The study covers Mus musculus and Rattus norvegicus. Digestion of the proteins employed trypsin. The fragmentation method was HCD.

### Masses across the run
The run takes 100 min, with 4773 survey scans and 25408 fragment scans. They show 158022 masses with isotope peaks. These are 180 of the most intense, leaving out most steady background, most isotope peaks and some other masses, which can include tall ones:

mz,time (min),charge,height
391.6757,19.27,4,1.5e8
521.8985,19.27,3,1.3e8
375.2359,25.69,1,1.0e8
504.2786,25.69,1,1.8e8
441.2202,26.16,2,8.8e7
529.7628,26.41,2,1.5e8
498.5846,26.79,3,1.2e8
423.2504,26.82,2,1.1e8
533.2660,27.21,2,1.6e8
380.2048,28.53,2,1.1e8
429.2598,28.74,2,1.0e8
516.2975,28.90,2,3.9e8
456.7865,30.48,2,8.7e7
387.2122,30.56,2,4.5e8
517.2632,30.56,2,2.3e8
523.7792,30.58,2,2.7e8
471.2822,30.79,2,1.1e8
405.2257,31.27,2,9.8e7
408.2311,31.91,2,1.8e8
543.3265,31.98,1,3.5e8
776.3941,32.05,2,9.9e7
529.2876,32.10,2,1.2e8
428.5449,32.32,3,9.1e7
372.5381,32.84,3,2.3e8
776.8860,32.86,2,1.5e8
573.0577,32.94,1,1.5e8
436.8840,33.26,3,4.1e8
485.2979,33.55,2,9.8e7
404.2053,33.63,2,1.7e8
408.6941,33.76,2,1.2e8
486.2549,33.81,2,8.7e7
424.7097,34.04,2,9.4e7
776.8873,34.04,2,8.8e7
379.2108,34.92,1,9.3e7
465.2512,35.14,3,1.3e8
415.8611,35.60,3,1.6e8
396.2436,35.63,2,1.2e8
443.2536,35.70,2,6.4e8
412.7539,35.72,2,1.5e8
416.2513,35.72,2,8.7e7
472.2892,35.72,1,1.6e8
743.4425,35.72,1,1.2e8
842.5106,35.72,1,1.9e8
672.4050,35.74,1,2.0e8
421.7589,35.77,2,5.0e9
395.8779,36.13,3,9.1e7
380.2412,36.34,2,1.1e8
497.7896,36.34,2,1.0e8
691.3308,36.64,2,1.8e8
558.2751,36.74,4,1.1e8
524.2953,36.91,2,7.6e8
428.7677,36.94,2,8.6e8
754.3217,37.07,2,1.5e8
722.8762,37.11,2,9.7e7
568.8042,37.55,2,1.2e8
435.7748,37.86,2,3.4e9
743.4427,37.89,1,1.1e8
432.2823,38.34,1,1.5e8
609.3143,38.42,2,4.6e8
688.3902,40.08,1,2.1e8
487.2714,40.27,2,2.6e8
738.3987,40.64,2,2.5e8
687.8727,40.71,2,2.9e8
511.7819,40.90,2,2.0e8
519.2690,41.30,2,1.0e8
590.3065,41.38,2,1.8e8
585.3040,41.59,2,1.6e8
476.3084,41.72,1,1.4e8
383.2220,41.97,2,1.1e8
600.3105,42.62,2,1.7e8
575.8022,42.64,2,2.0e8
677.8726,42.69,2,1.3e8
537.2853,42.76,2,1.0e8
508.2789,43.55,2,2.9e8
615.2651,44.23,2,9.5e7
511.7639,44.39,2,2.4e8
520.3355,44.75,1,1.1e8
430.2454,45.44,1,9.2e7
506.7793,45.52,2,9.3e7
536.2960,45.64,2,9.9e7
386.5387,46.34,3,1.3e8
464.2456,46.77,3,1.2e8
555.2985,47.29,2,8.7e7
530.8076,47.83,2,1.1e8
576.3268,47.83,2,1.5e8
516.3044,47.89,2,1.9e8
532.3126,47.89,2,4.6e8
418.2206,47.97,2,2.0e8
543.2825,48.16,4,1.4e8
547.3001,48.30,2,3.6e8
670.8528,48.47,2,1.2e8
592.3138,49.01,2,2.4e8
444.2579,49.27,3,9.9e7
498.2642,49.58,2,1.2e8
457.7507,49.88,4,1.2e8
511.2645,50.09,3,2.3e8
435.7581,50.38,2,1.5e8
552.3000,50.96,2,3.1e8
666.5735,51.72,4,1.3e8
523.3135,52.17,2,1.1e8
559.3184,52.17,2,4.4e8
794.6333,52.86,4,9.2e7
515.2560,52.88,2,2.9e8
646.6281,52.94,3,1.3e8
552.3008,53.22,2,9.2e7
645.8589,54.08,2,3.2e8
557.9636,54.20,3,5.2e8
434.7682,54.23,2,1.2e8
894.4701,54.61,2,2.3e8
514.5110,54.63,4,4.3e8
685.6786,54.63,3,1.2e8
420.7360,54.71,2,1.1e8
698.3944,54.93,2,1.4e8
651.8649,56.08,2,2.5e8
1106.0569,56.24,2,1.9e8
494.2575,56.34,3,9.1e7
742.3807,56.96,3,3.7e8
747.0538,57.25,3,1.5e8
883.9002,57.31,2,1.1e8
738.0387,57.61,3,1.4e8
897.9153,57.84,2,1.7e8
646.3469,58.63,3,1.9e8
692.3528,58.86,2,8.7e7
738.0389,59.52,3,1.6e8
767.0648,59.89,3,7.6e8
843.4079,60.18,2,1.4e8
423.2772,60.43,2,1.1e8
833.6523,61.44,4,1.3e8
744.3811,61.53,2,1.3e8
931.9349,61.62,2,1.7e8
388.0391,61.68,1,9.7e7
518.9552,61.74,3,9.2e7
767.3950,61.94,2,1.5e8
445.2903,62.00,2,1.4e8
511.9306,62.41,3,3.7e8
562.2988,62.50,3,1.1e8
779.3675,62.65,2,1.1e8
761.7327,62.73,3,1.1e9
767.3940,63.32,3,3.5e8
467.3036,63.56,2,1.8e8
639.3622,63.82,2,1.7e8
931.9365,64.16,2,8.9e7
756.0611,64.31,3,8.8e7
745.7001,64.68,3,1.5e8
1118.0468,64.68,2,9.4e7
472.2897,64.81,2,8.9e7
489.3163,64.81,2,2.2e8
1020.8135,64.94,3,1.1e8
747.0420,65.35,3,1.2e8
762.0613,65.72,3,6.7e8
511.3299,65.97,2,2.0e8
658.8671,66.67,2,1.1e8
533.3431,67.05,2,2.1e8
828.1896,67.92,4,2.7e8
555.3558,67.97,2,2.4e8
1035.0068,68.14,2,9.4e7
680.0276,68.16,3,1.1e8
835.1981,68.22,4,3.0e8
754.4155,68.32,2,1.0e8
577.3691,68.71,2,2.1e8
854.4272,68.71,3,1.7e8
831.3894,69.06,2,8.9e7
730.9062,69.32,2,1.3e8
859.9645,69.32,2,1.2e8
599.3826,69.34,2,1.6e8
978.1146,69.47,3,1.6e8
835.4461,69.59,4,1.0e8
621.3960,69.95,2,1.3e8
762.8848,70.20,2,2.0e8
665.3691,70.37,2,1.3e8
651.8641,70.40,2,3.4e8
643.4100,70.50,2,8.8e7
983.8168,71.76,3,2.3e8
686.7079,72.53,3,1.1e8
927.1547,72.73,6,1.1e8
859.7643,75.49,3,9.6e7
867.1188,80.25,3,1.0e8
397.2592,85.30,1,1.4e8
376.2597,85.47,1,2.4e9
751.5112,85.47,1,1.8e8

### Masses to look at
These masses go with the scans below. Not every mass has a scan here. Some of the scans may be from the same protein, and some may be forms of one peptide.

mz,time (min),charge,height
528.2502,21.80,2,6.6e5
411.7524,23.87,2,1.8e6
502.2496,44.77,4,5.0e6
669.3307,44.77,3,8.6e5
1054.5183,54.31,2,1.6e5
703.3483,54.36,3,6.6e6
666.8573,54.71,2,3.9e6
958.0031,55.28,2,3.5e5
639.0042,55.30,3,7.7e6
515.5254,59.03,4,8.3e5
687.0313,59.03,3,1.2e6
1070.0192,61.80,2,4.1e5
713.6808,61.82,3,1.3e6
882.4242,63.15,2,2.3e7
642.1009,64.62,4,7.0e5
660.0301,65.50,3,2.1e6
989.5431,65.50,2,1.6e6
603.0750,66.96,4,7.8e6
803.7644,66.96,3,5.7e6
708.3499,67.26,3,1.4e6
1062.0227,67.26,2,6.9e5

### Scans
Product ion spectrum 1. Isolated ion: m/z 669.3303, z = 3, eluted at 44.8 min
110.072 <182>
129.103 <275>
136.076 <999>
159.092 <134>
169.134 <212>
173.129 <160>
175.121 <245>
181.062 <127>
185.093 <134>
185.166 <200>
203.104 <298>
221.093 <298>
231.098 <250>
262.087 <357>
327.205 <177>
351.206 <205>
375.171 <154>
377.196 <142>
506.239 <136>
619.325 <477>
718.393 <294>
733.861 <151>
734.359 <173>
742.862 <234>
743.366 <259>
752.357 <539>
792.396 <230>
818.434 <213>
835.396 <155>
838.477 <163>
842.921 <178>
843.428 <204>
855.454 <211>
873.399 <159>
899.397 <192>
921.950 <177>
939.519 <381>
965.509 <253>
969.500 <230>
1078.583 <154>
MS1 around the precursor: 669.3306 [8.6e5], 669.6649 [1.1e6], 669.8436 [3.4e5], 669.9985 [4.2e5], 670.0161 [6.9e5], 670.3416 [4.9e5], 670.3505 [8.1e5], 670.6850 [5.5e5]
Assignments:
175.121 → y1
377.196 → y3
506.239 → y4
619.325 → y5
718.393 → y6
855.454 → y7
969.500 → y8
742.862 → y12²⁺
792.396 → y13²⁺
842.921 → y14²⁺
921.950 → y16²⁺
221.093 → b2
733.861 → y12-H2O²⁺
734.359 → y12-NH3²⁺
185.093 → internal TT-H2O
203.104 → internal TT
110.072 → Imm-H
136.076 → Imm-Y
743.366 → y12²⁺ isotope
843.428 → y14²⁺ isotope
Match: YGTTVEEEKNHVLEMAR
ID confidence: 99%
Alternatives: none found
Source protein: Teneurin-1 (Tenm1, Q9WTS4, Mus musculus)

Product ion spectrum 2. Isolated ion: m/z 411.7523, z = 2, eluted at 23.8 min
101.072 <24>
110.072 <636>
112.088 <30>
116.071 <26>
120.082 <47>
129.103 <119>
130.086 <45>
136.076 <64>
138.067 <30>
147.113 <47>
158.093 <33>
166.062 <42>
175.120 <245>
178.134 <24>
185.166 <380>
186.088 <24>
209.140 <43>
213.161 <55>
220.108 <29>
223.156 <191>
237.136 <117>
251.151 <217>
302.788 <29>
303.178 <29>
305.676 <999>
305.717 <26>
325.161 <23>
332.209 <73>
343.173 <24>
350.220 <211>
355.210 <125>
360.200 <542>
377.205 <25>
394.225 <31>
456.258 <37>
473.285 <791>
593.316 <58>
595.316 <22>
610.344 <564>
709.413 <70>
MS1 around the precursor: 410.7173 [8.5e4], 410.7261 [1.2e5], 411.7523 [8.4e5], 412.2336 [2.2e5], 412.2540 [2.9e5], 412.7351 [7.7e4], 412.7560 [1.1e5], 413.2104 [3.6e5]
Assignments:
175.120 → y1
303.178 → y2
360.200 → y3
473.285 → y4
610.344 → y5
305.676 → y5²⁺
709.413 → y6
355.210 → y6²⁺
213.161 → b2
350.220 → b3
158.093 → y1-NH3
343.173 → y3-NH3
456.258 → y4-NH3
593.316 → y5-NH3
332.209 → b3-H2O
185.166 → a2
186.088 → internal GQ
209.140 → internal VH-CO
223.156 → internal HL-CO
237.136 → internal VH
251.151 → internal HL
101.072 → Imm-Q
110.072 → Imm-H
112.088 → Imm-R-NH3
Match: LVHLGQR
ID confidence: 99%
Alternatives: none found
Source protein: Teneurin-1 (Tenm1, Q9WTS4, Mus musculus)

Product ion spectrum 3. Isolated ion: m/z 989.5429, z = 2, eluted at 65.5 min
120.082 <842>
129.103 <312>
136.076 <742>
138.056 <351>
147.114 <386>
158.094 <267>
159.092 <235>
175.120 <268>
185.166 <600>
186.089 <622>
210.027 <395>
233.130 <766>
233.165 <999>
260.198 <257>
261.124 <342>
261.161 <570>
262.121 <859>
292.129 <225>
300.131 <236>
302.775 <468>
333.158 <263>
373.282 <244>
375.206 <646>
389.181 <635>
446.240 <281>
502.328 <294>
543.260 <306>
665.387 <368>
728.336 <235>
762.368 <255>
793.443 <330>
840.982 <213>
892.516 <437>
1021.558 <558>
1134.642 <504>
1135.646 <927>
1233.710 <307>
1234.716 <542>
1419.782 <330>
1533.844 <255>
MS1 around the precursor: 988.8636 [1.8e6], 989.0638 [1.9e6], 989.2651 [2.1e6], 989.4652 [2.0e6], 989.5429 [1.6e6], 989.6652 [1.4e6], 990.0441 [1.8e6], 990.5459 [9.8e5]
Assignments:
147.114 → y1
260.198 → y2
373.282 → y3
502.328 → y4
665.387 → y5
793.443 → y6
892.516 → y7
1021.558 → y8
1134.642 → y9
1233.710 → y10
261.161 → b2
375.206 → b3
446.240 → b4
129.103 → y1-H2O
543.260 → b5-NH3
728.336 → b7-NH3
233.165 → a2
158.094 → internal NA-CO
186.089 → internal NA
262.121 → internal FN
292.129 → internal QY
300.131 → internal NAN
333.158 → internal FNA
120.082 → Imm-F
136.076 → Imm-Y
Match: IFNANGQVIEVQYEILK
ID confidence: 99%
Alternatives: none found
Source protein: Teneurin-1 (Tenm1, Q9WTS4, Mus musculus)

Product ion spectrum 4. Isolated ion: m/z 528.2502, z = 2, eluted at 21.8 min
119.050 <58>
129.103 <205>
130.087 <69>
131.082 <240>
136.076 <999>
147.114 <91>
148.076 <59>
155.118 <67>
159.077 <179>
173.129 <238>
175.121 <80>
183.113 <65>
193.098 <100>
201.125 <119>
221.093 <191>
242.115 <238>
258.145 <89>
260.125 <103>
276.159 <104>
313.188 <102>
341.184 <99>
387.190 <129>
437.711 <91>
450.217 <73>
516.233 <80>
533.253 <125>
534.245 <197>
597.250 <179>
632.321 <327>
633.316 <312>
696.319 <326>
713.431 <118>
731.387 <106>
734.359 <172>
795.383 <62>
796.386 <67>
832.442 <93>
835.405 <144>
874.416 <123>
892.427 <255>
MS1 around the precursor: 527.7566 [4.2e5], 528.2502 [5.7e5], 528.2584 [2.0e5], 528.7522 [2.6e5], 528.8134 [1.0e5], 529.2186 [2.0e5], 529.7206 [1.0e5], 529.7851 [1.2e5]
Assignments:
147.114 → y1
276.159 → y2
534.245 → y4
633.316 → y5
734.359 → y6
835.405 → y7
892.427 → y8
221.093 → b2
129.103 → y1-H2O
130.087 → y1-NH3
258.145 → y2-H2O
387.190 → y3-H2O
516.233 → y4-H2O
874.416 → y8-H2O
437.711 → y8-H2O²⁺
193.098 → a2
131.082 → internal GT-CO
159.077 → internal GT
173.129 → internal TV-CO
183.113 → internal TV-H2O
201.125 → internal TV
242.115 → internal GTT-H2O
260.125 → internal GTT
136.076 → Imm-Y
Match: YGTTVEEEK
ID confidence: 99%
Alternatives: none found
Source protein: Teneurin-1 (Tenm1, Q9WTS4, Mus musculus)

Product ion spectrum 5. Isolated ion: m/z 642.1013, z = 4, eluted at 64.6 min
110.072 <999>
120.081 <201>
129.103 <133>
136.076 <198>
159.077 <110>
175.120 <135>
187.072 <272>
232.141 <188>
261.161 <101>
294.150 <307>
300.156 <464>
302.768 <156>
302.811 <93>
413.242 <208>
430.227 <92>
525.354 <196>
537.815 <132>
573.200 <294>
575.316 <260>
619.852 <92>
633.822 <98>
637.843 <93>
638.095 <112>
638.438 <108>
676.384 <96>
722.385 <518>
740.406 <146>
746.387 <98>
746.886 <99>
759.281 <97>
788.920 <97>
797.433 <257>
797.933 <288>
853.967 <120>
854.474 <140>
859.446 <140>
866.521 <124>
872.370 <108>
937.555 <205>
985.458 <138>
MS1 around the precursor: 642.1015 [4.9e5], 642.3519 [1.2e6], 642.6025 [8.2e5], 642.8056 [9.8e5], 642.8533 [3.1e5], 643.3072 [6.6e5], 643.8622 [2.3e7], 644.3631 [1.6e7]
Assignments:
175.120 → y1
232.141 → y2
575.316 → y5
722.385 → y6
859.446 → y7
430.227 → y7²⁺
746.387 → y12²⁺
525.354 → b5
638.438 → b6
866.521 → b8
937.555 → b9
537.815 → b10²⁺
740.406 → b13²⁺
797.433 → b14²⁺
853.967 → b15²⁺
788.920 → b14-NH3²⁺
637.843 → prec-NH3⁴⁺
159.077 → internal EG-CO
187.072 → internal EG
300.156 → internal IEG
110.072 → Imm-H
120.081 → Imm-F
136.076 → Imm-Y
638.095 → prec-NH3⁴⁺ isotope
746.886 → y12²⁺ isotope
797.933 → b14²⁺ isotope
854.474 → b15²⁺ isotope
Match: RLAAILNNAHYLENLHFTIEGR
ID confidence: 99%
Alternatives: none found
Source protein: Teneurin-1 (Tenm1, Q9WTS4, Mus musculus)

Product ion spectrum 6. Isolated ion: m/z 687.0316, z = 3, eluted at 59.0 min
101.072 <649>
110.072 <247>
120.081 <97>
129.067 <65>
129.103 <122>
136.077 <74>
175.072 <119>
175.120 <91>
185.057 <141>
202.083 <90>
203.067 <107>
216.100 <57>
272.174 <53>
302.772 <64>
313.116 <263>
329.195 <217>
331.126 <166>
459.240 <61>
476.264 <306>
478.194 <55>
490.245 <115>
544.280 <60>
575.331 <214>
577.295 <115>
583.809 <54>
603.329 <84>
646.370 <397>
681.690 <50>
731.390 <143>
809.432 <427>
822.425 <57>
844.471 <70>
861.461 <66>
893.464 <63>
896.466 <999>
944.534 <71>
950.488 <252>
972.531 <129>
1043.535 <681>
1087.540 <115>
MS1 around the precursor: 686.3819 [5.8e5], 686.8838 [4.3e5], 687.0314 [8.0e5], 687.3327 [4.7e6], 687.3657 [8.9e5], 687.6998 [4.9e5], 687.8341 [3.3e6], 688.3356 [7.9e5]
Assignments:
175.120 → y1
822.425 → y6
893.464 → y7
950.488 → y8
1087.540 → y9
544.280 → y9²⁺
490.245 → b4
603.329 → b5
731.390 → b6
844.471 → b7
972.531 → b8
583.809 → b10²⁺
944.534 → a8
101.072 → Imm-Q
110.072 → Imm-H
120.081 → Imm-F
Match: RFADIQLQHGALC(cam)FNIR
ID confidence: 99%
Alternatives: none found
Source protein: Teneurin-1 (Tenm1, Q9WTS4, Mus musculus)
Apparently also in the isolation window: DSQFSYAVFGPR [z=2] - b2 203.067, y2 272.174, y3 329.195, b3 331.126, y4 476.264, b4 478.194, y5 575.331, y6 646.370, y7 809.432, y8 896.466, y9 1043.535

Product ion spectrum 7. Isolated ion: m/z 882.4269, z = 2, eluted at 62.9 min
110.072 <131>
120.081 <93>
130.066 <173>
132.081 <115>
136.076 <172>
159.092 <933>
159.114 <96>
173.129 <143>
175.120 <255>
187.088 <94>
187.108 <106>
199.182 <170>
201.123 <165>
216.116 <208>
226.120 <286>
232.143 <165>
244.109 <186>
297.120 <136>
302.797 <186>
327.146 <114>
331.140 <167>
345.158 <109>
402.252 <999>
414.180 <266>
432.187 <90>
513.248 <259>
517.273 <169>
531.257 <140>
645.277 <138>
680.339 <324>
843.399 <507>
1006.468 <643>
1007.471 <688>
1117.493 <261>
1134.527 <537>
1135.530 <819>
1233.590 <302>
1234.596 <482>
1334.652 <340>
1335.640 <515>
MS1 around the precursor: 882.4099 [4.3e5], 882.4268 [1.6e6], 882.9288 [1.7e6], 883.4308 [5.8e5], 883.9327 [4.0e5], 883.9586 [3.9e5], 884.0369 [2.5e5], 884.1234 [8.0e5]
Assignments:
175.120 → y1
232.143 → y2
402.252 → y4
517.273 → y5
680.339 → y6
843.399 → y7
1006.468 → y8
1134.527 → y9
1233.590 → y10
1334.652 → y11
187.108 → b2
531.257 → b5
1117.493 → y9-NH3
226.120 → b3-H2O
513.248 → b5-H2O
159.114 → a2
173.129 → internal TV-CO
201.123 → internal TV
216.116 → internal GW-CO
244.109 → internal GW
327.146 → internal GWT-H2O
331.140 → internal SGW
345.158 → internal GWT
432.187 → internal SGWT
136.076 → Imm-Y
159.092 → Imm-W
1007.471 → y8 isotope
Match: VSGWTVQYYYDGLGR
ID confidence: 99%
Alternatives: none found
Source protein: Teneurin-1 (Tenm1, Q9WTS4, Mus musculus)

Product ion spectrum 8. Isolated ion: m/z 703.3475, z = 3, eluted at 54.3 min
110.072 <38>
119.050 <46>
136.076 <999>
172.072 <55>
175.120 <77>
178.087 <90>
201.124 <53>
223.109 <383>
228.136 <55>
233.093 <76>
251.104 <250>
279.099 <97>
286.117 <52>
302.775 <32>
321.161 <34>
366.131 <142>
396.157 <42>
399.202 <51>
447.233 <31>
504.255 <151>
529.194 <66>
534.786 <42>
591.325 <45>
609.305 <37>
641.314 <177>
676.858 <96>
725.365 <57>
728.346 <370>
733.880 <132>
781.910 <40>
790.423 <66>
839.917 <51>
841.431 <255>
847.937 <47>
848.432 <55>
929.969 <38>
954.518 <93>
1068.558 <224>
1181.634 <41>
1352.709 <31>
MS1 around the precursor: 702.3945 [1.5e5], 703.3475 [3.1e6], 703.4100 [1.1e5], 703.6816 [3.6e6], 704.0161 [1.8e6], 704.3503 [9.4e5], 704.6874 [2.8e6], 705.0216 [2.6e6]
Assignments:
175.120 → y1
447.233 → y4
504.255 → y5
641.314 → y6
321.161 → y6²⁺
728.346 → y7
841.431 → y8
954.518 → y9
1068.558 → y10
534.786 → y10²⁺
1181.634 → y11
591.325 → y11²⁺
1352.709 → y13
676.858 → y13²⁺
733.880 → y14²⁺
790.423 → y15²⁺
847.937 → y16²⁺
251.104 → b2
529.194 → b4
725.365 → y14-NH3²⁺
781.910 → y15-NH3²⁺
233.093 → b2-H2O
396.157 → b3-H2O
223.109 → a2
172.072 → internal NG
201.124 → internal LS
228.136 → internal LN
279.099 → internal YD
286.117 → internal NGN
366.131 → internal SYD
399.202 → internal LNGN
110.072 → Imm-H
136.076 → Imm-Y
848.432 → y16²⁺ isotope
Match: YSYDLNGNINLLSHGNSAR
ID confidence: 99%
Alternatives: none found
Source protein: Teneurin-1 (Tenm1, Q9WTS4, Mus musculus)

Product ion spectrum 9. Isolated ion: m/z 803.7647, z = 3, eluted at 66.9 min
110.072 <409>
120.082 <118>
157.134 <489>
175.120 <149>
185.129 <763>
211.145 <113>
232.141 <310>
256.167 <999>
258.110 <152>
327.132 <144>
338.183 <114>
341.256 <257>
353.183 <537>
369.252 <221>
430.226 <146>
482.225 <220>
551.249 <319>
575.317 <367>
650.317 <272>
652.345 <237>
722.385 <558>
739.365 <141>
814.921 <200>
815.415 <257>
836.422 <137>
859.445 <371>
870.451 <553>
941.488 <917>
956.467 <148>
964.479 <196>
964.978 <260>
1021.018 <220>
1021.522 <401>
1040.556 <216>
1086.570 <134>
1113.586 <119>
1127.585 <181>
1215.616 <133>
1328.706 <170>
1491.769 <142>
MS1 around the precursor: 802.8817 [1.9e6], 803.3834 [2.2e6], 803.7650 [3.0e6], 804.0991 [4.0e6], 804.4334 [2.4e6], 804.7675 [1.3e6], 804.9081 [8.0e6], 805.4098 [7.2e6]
Against scan 5, the neutral mass is about 156.10 Da lighter. Shared peaks include scan 5's y1, y2, y5, y6, y7 and y7²⁺. Shifted by that mass: that scan's b5 to 369.252 (b4 here).
Assignments:
175.120 → y1
232.141 → y2
575.317 → y5
722.385 → y6
859.445 → y7
430.226 → y7²⁺
1086.570 → y9
1215.616 → y10
1328.706 → y11
1491.769 → y12
814.921 → y13²⁺
964.479 → y16²⁺
1021.018 → y17²⁺
185.129 → b2
256.167 → b3
369.252 → b4
353.183 → y6-NH3²⁺
157.134 → a2
341.256 → a4
110.072 → Imm-H
120.082 → Imm-F
815.415 → y13²⁺ isotope
964.978 → y16²⁺ isotope
1021.522 → y17²⁺ isotope
Match: LAAILNNAHYLENLHFTIEGR
ID confidence: 99%
Alternatives: none found
Source protein: Teneurin-1 (Tenm1, Q9WTS4, Mus musculus)

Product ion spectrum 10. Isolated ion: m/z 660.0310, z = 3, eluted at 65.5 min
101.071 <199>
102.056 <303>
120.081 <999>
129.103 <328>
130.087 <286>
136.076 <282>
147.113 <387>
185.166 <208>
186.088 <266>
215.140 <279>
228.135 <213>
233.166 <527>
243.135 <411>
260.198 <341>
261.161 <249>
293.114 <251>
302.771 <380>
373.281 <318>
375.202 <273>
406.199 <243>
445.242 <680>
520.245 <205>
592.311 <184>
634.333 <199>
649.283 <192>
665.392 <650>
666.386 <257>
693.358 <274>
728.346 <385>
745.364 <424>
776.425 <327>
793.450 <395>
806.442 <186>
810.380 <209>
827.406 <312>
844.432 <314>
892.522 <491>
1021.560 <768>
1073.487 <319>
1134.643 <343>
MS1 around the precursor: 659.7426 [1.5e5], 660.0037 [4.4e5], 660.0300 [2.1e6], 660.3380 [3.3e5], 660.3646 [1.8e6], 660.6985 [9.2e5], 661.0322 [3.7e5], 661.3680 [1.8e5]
Same neutral mass as scan 3, at another charge and at about the same time. Recurring here: that scan's y1, y2, y3, y5, y6, y7, y8 and y9.
Assignments:
147.113 → y1
260.198 → y2
373.281 → y3
665.392 → y5
793.450 → y6
892.522 → y7
1021.560 → y8
1134.643 → y9
261.161 → b2
375.202 → b3
745.364 → b7
844.432 → b8
129.103 → y1-H2O
130.087 → y1-NH3
776.425 → y6-NH3
728.346 → b7-NH3
827.406 → b8-NH3
233.166 → a2
186.088 → internal NA
215.140 → internal IE-CO
228.135 → internal QV
243.135 → internal IE
293.114 → internal YE
406.199 → internal YEI
520.245 → internal EVQY
101.071 → Imm-Q
102.056 → Imm-E
120.081 → Imm-F
136.076 → Imm-Y
Match: IFNANGQVIEVQYEILK
ID confidence: 99%
Alternatives: none found
Source protein: Teneurin-1 (Tenm1, Q9WTS4, Mus musculus)

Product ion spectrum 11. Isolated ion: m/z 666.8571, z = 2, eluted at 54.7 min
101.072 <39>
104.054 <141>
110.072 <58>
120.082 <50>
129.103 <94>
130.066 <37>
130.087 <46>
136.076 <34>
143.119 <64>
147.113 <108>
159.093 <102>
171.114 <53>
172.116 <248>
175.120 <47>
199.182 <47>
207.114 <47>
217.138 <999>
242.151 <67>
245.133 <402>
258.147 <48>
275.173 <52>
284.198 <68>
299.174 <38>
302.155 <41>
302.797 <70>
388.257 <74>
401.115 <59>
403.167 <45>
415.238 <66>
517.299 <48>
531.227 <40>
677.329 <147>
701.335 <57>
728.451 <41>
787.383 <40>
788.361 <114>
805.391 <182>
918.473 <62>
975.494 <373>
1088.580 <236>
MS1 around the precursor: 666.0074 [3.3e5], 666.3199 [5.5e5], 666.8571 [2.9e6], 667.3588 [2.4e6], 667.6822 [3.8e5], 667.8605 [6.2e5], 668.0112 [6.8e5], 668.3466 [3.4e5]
Assignments:
147.113 → y1
275.173 → y2
388.257 → y3
517.299 → y4
677.329 → y5
805.391 → y6
918.473 → y7
975.494 → y8
1088.580 → y9
245.133 → b2
415.238 → b4
129.103 → y1-H2O
130.087 → y1-NH3
258.147 → y2-NH3
787.383 → y6-H2O
788.361 → y6-NH3
217.138 → a2
143.119 → internal LG-CO
171.114 → internal LG
242.151 → internal IQ
284.198 → internal ILG
299.174 → internal GIQ
403.167 → internal C(cam)EL
531.227 → internal IQC(cam)E
101.072 → Imm-Q
104.054 → Imm-M
Match: MILGIQC(cam)ELQK
ID confidence: 99%
Alternatives: none found
Source protein: Teneurin-1 (Tenm1, Q9WTS4, Mus musculus)

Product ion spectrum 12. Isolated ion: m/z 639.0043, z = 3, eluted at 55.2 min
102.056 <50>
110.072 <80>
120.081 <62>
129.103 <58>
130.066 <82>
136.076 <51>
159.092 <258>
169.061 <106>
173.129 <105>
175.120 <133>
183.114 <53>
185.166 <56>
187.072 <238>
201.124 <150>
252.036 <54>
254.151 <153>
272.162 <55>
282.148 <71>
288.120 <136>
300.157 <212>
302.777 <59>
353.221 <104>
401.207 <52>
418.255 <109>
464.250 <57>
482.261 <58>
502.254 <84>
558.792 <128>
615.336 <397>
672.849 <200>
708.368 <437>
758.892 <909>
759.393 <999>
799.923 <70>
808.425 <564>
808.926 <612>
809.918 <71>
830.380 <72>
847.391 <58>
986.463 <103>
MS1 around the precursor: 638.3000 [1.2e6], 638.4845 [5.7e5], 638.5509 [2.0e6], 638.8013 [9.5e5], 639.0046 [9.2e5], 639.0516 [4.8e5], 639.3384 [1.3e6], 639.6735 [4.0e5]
Assignments:
175.120 → y1
418.255 → y3
502.254 → y9²⁺
558.792 → y10²⁺
615.336 → y11²⁺
672.849 → y12²⁺
708.368 → y13²⁺
758.892 → y14²⁺
808.425 → y15²⁺
187.072 → b2
300.157 → b3
830.380 → y7-NH3
986.463 → y9-NH3
169.061 → b2-H2O
282.148 → b3-H2O
482.261 → b5-H2O
102.056 → a1
272.162 → a3
173.129 → internal VT-CO
183.114 → internal VT-H2O
201.124 → internal VT
288.120 → internal TAD
401.207 → internal TADI
759.393 → y14²⁺ isotope
808.926 → y15²⁺ isotope
Match: EGIVTADIIGVANEDSRR
ID confidence: 99%
Alternatives: none found
Source protein: Teneurin-1 (Tenm1, Q9WTS4, Mus musculus)

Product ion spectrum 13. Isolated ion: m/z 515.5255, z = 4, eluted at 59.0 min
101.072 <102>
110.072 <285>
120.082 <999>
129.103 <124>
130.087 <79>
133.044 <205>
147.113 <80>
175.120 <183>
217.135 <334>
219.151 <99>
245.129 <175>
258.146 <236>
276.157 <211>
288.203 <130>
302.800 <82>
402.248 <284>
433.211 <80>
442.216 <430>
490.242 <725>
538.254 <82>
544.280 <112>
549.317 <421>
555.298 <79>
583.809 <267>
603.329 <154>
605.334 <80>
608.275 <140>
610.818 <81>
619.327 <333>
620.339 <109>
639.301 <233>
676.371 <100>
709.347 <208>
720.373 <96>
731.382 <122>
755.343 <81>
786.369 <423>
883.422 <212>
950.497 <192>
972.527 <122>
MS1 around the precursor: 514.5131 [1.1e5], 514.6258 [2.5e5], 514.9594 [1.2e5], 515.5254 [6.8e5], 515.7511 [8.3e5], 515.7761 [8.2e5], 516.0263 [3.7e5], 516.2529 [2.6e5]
Same neutral mass as scan 6, at another charge and at about the same time. Shared peaks include that scan's b4, b5, b6, b8, b10²⁺, y1, y8 and y9²⁺.
Assignments:
175.120 → y1
288.203 → y2
402.248 → y3
549.317 → y4
709.347 → y5
950.497 → y8
544.280 → y9²⁺
490.242 → b4
603.329 → b5
731.382 → b6
972.527 → b8
555.298 → b9²⁺
583.809 → b10²⁺
619.327 → b11²⁺
720.373 → y12-NH3²⁺
610.818 → b11-NH3²⁺
101.072 → Imm-Q
110.072 → Imm-H
120.082 → Imm-F
133.044 → Imm-C(cam)
Match: RFADIQLQHGALC(cam)FNIR
ID confidence: 99%
Alternatives: none found
Source protein: Teneurin-1 (Tenm1, Q9WTS4, Mus musculus)

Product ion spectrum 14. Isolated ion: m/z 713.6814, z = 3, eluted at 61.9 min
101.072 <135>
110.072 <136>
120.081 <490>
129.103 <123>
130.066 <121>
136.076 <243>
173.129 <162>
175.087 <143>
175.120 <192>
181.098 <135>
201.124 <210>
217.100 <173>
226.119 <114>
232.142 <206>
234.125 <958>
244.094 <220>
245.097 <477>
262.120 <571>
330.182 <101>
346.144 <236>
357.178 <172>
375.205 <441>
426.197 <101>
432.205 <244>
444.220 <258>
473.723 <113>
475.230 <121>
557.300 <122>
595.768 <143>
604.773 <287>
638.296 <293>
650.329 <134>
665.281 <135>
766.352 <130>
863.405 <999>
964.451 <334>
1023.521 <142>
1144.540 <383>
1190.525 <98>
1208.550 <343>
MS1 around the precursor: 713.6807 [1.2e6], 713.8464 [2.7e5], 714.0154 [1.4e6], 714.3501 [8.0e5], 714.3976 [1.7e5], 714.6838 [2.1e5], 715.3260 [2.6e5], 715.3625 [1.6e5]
Assignments:
175.120 → y1
232.142 → y2
181.098 → y3²⁺
475.230 → y4
638.296 → y5
766.352 → y6
863.405 → y7
432.205 → y7²⁺
964.451 → y8
1208.550 → y10
604.773 → y10²⁺
262.120 → b2
375.205 → b3
473.723 → y8-H2O²⁺
1144.540 → y10-CH4SO
1190.525 → y10-H2O
595.768 → y10-H2O²⁺
245.097 → b2-NH3
234.125 → a2
173.129 → internal IS-CO
201.124 → internal IS
226.119 → internal PQ
244.094 → internal DQ
346.144 → internal PM(ox)T
357.178 → internal LDQ
101.072 → Imm-Q
120.081 → Imm-F
136.076 → Imm-Y
Match: NFISLDQLPM(ox)TPQYNEGR
ID confidence: 99%
Alternatives: none found
Source protein: Teneurin-1 (Tenm1, Q9WTS4, Mus musculus)

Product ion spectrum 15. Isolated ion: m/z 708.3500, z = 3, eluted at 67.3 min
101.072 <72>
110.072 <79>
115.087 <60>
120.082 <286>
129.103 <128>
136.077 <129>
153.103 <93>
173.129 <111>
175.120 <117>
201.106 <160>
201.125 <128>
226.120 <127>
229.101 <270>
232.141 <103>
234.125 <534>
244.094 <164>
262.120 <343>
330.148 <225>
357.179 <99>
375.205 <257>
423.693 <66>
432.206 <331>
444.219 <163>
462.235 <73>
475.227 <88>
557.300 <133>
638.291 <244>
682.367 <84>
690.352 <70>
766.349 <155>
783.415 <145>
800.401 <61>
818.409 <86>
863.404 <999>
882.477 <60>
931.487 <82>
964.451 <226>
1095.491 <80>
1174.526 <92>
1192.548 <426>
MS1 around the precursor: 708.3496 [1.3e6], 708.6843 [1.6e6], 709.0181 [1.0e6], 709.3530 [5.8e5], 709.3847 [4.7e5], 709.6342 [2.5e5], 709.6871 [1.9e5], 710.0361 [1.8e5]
Relative to scan 14, the neutral mass is about 15.99 Da lighter. Recurring here: scan 14's y1, y2, y4, y5, y6, y7, y7²⁺ and y8. Shifted by that mass: scan 14's y10 to 1192.548.
Assignments:
175.120 → y1
232.141 → y2
475.227 → y4
638.291 → y5
766.349 → y6
863.404 → y7
432.206 → y7²⁺
964.451 → y8
1095.491 → y9
1192.548 → y10
262.120 → b2
375.205 → b3
462.235 → b4
690.352 → b6
818.409 → b7
931.487 → b8
423.693 → y7-NH3²⁺
1174.526 → y10-H2O
800.401 → b7-H2O
234.125 → a2
173.129 → internal IS-CO
201.106 → internal PM-CO
201.125 → internal IS
226.120 → internal PQ
229.101 → internal PM
244.094 → internal DQ
330.148 → internal PMT
357.179 → internal LDQ
101.072 → Imm-Q
120.082 → Imm-F
136.077 → Imm-Y
Match: NFISLDQLPMTPQYNEGR
ID confidence: 99%
Alternatives: none found
Source protein: Teneurin-1 (Tenm1, Q9WTS4, Mus musculus)

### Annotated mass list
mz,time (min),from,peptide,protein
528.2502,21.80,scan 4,YGTTVEEEK,Tenm1
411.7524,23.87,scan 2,LVHLGQR,Tenm1
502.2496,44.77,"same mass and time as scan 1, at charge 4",YGTTVEEEKNHVLEMAR,Tenm1
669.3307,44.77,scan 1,YGTTVEEEKNHVLEMAR,Tenm1
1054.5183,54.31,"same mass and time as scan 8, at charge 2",YSYDLNGNINLLSHGNSAR,Tenm1
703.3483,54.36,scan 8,YSYDLNGNINLLSHGNSAR,Tenm1
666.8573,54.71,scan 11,MILGIQC(cam)ELQK,Tenm1
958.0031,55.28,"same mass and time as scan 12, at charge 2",EGIVTADIIGVANEDSRR,Tenm1
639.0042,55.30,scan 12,EGIVTADIIGVANEDSRR,Tenm1
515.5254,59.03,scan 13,RFADIQLQHGALC(cam)FNIR,Tenm1
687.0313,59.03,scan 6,RFADIQLQHGALC(cam)FNIR,Tenm1
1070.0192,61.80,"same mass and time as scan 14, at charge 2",NFISLDQLPM(ox)TPQYNEGR,Tenm1
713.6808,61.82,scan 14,NFISLDQLPM(ox)TPQYNEGR,Tenm1
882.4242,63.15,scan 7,VSGWTVQYYYDGLGR,Tenm1
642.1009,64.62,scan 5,RLAAILNNAHYLENLHFTIEGR,Tenm1
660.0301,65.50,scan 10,IFNANGQVIEVQYEILK,Tenm1
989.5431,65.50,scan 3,IFNANGQVIEVQYEILK,Tenm1
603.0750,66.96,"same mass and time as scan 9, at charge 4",LAAILNNAHYLENLHFTIEGR,Tenm1
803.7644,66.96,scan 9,LAAILNNAHYLENLHFTIEGR,Tenm1
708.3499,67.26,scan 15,NFISLDQLPMTPQYNEGR,Tenm1
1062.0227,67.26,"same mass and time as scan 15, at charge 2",NFISLDQLPMTPQYNEGR,Tenm1

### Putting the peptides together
- Scans 1, 2, 3, 4, 5, 6, 7, 8, 9, 10, 11, 12, 13, 14 and 15: 12 peptides of Teneurin-1 (Tenm1, Q9WTS4, Mus musculus). These scans cover residues 2107-2123, 2178-2196, 2247-2261, 2376-2382, 2480-2490, 2494-2511, 2538-2576 and 2624-2657 of its 2731 residues.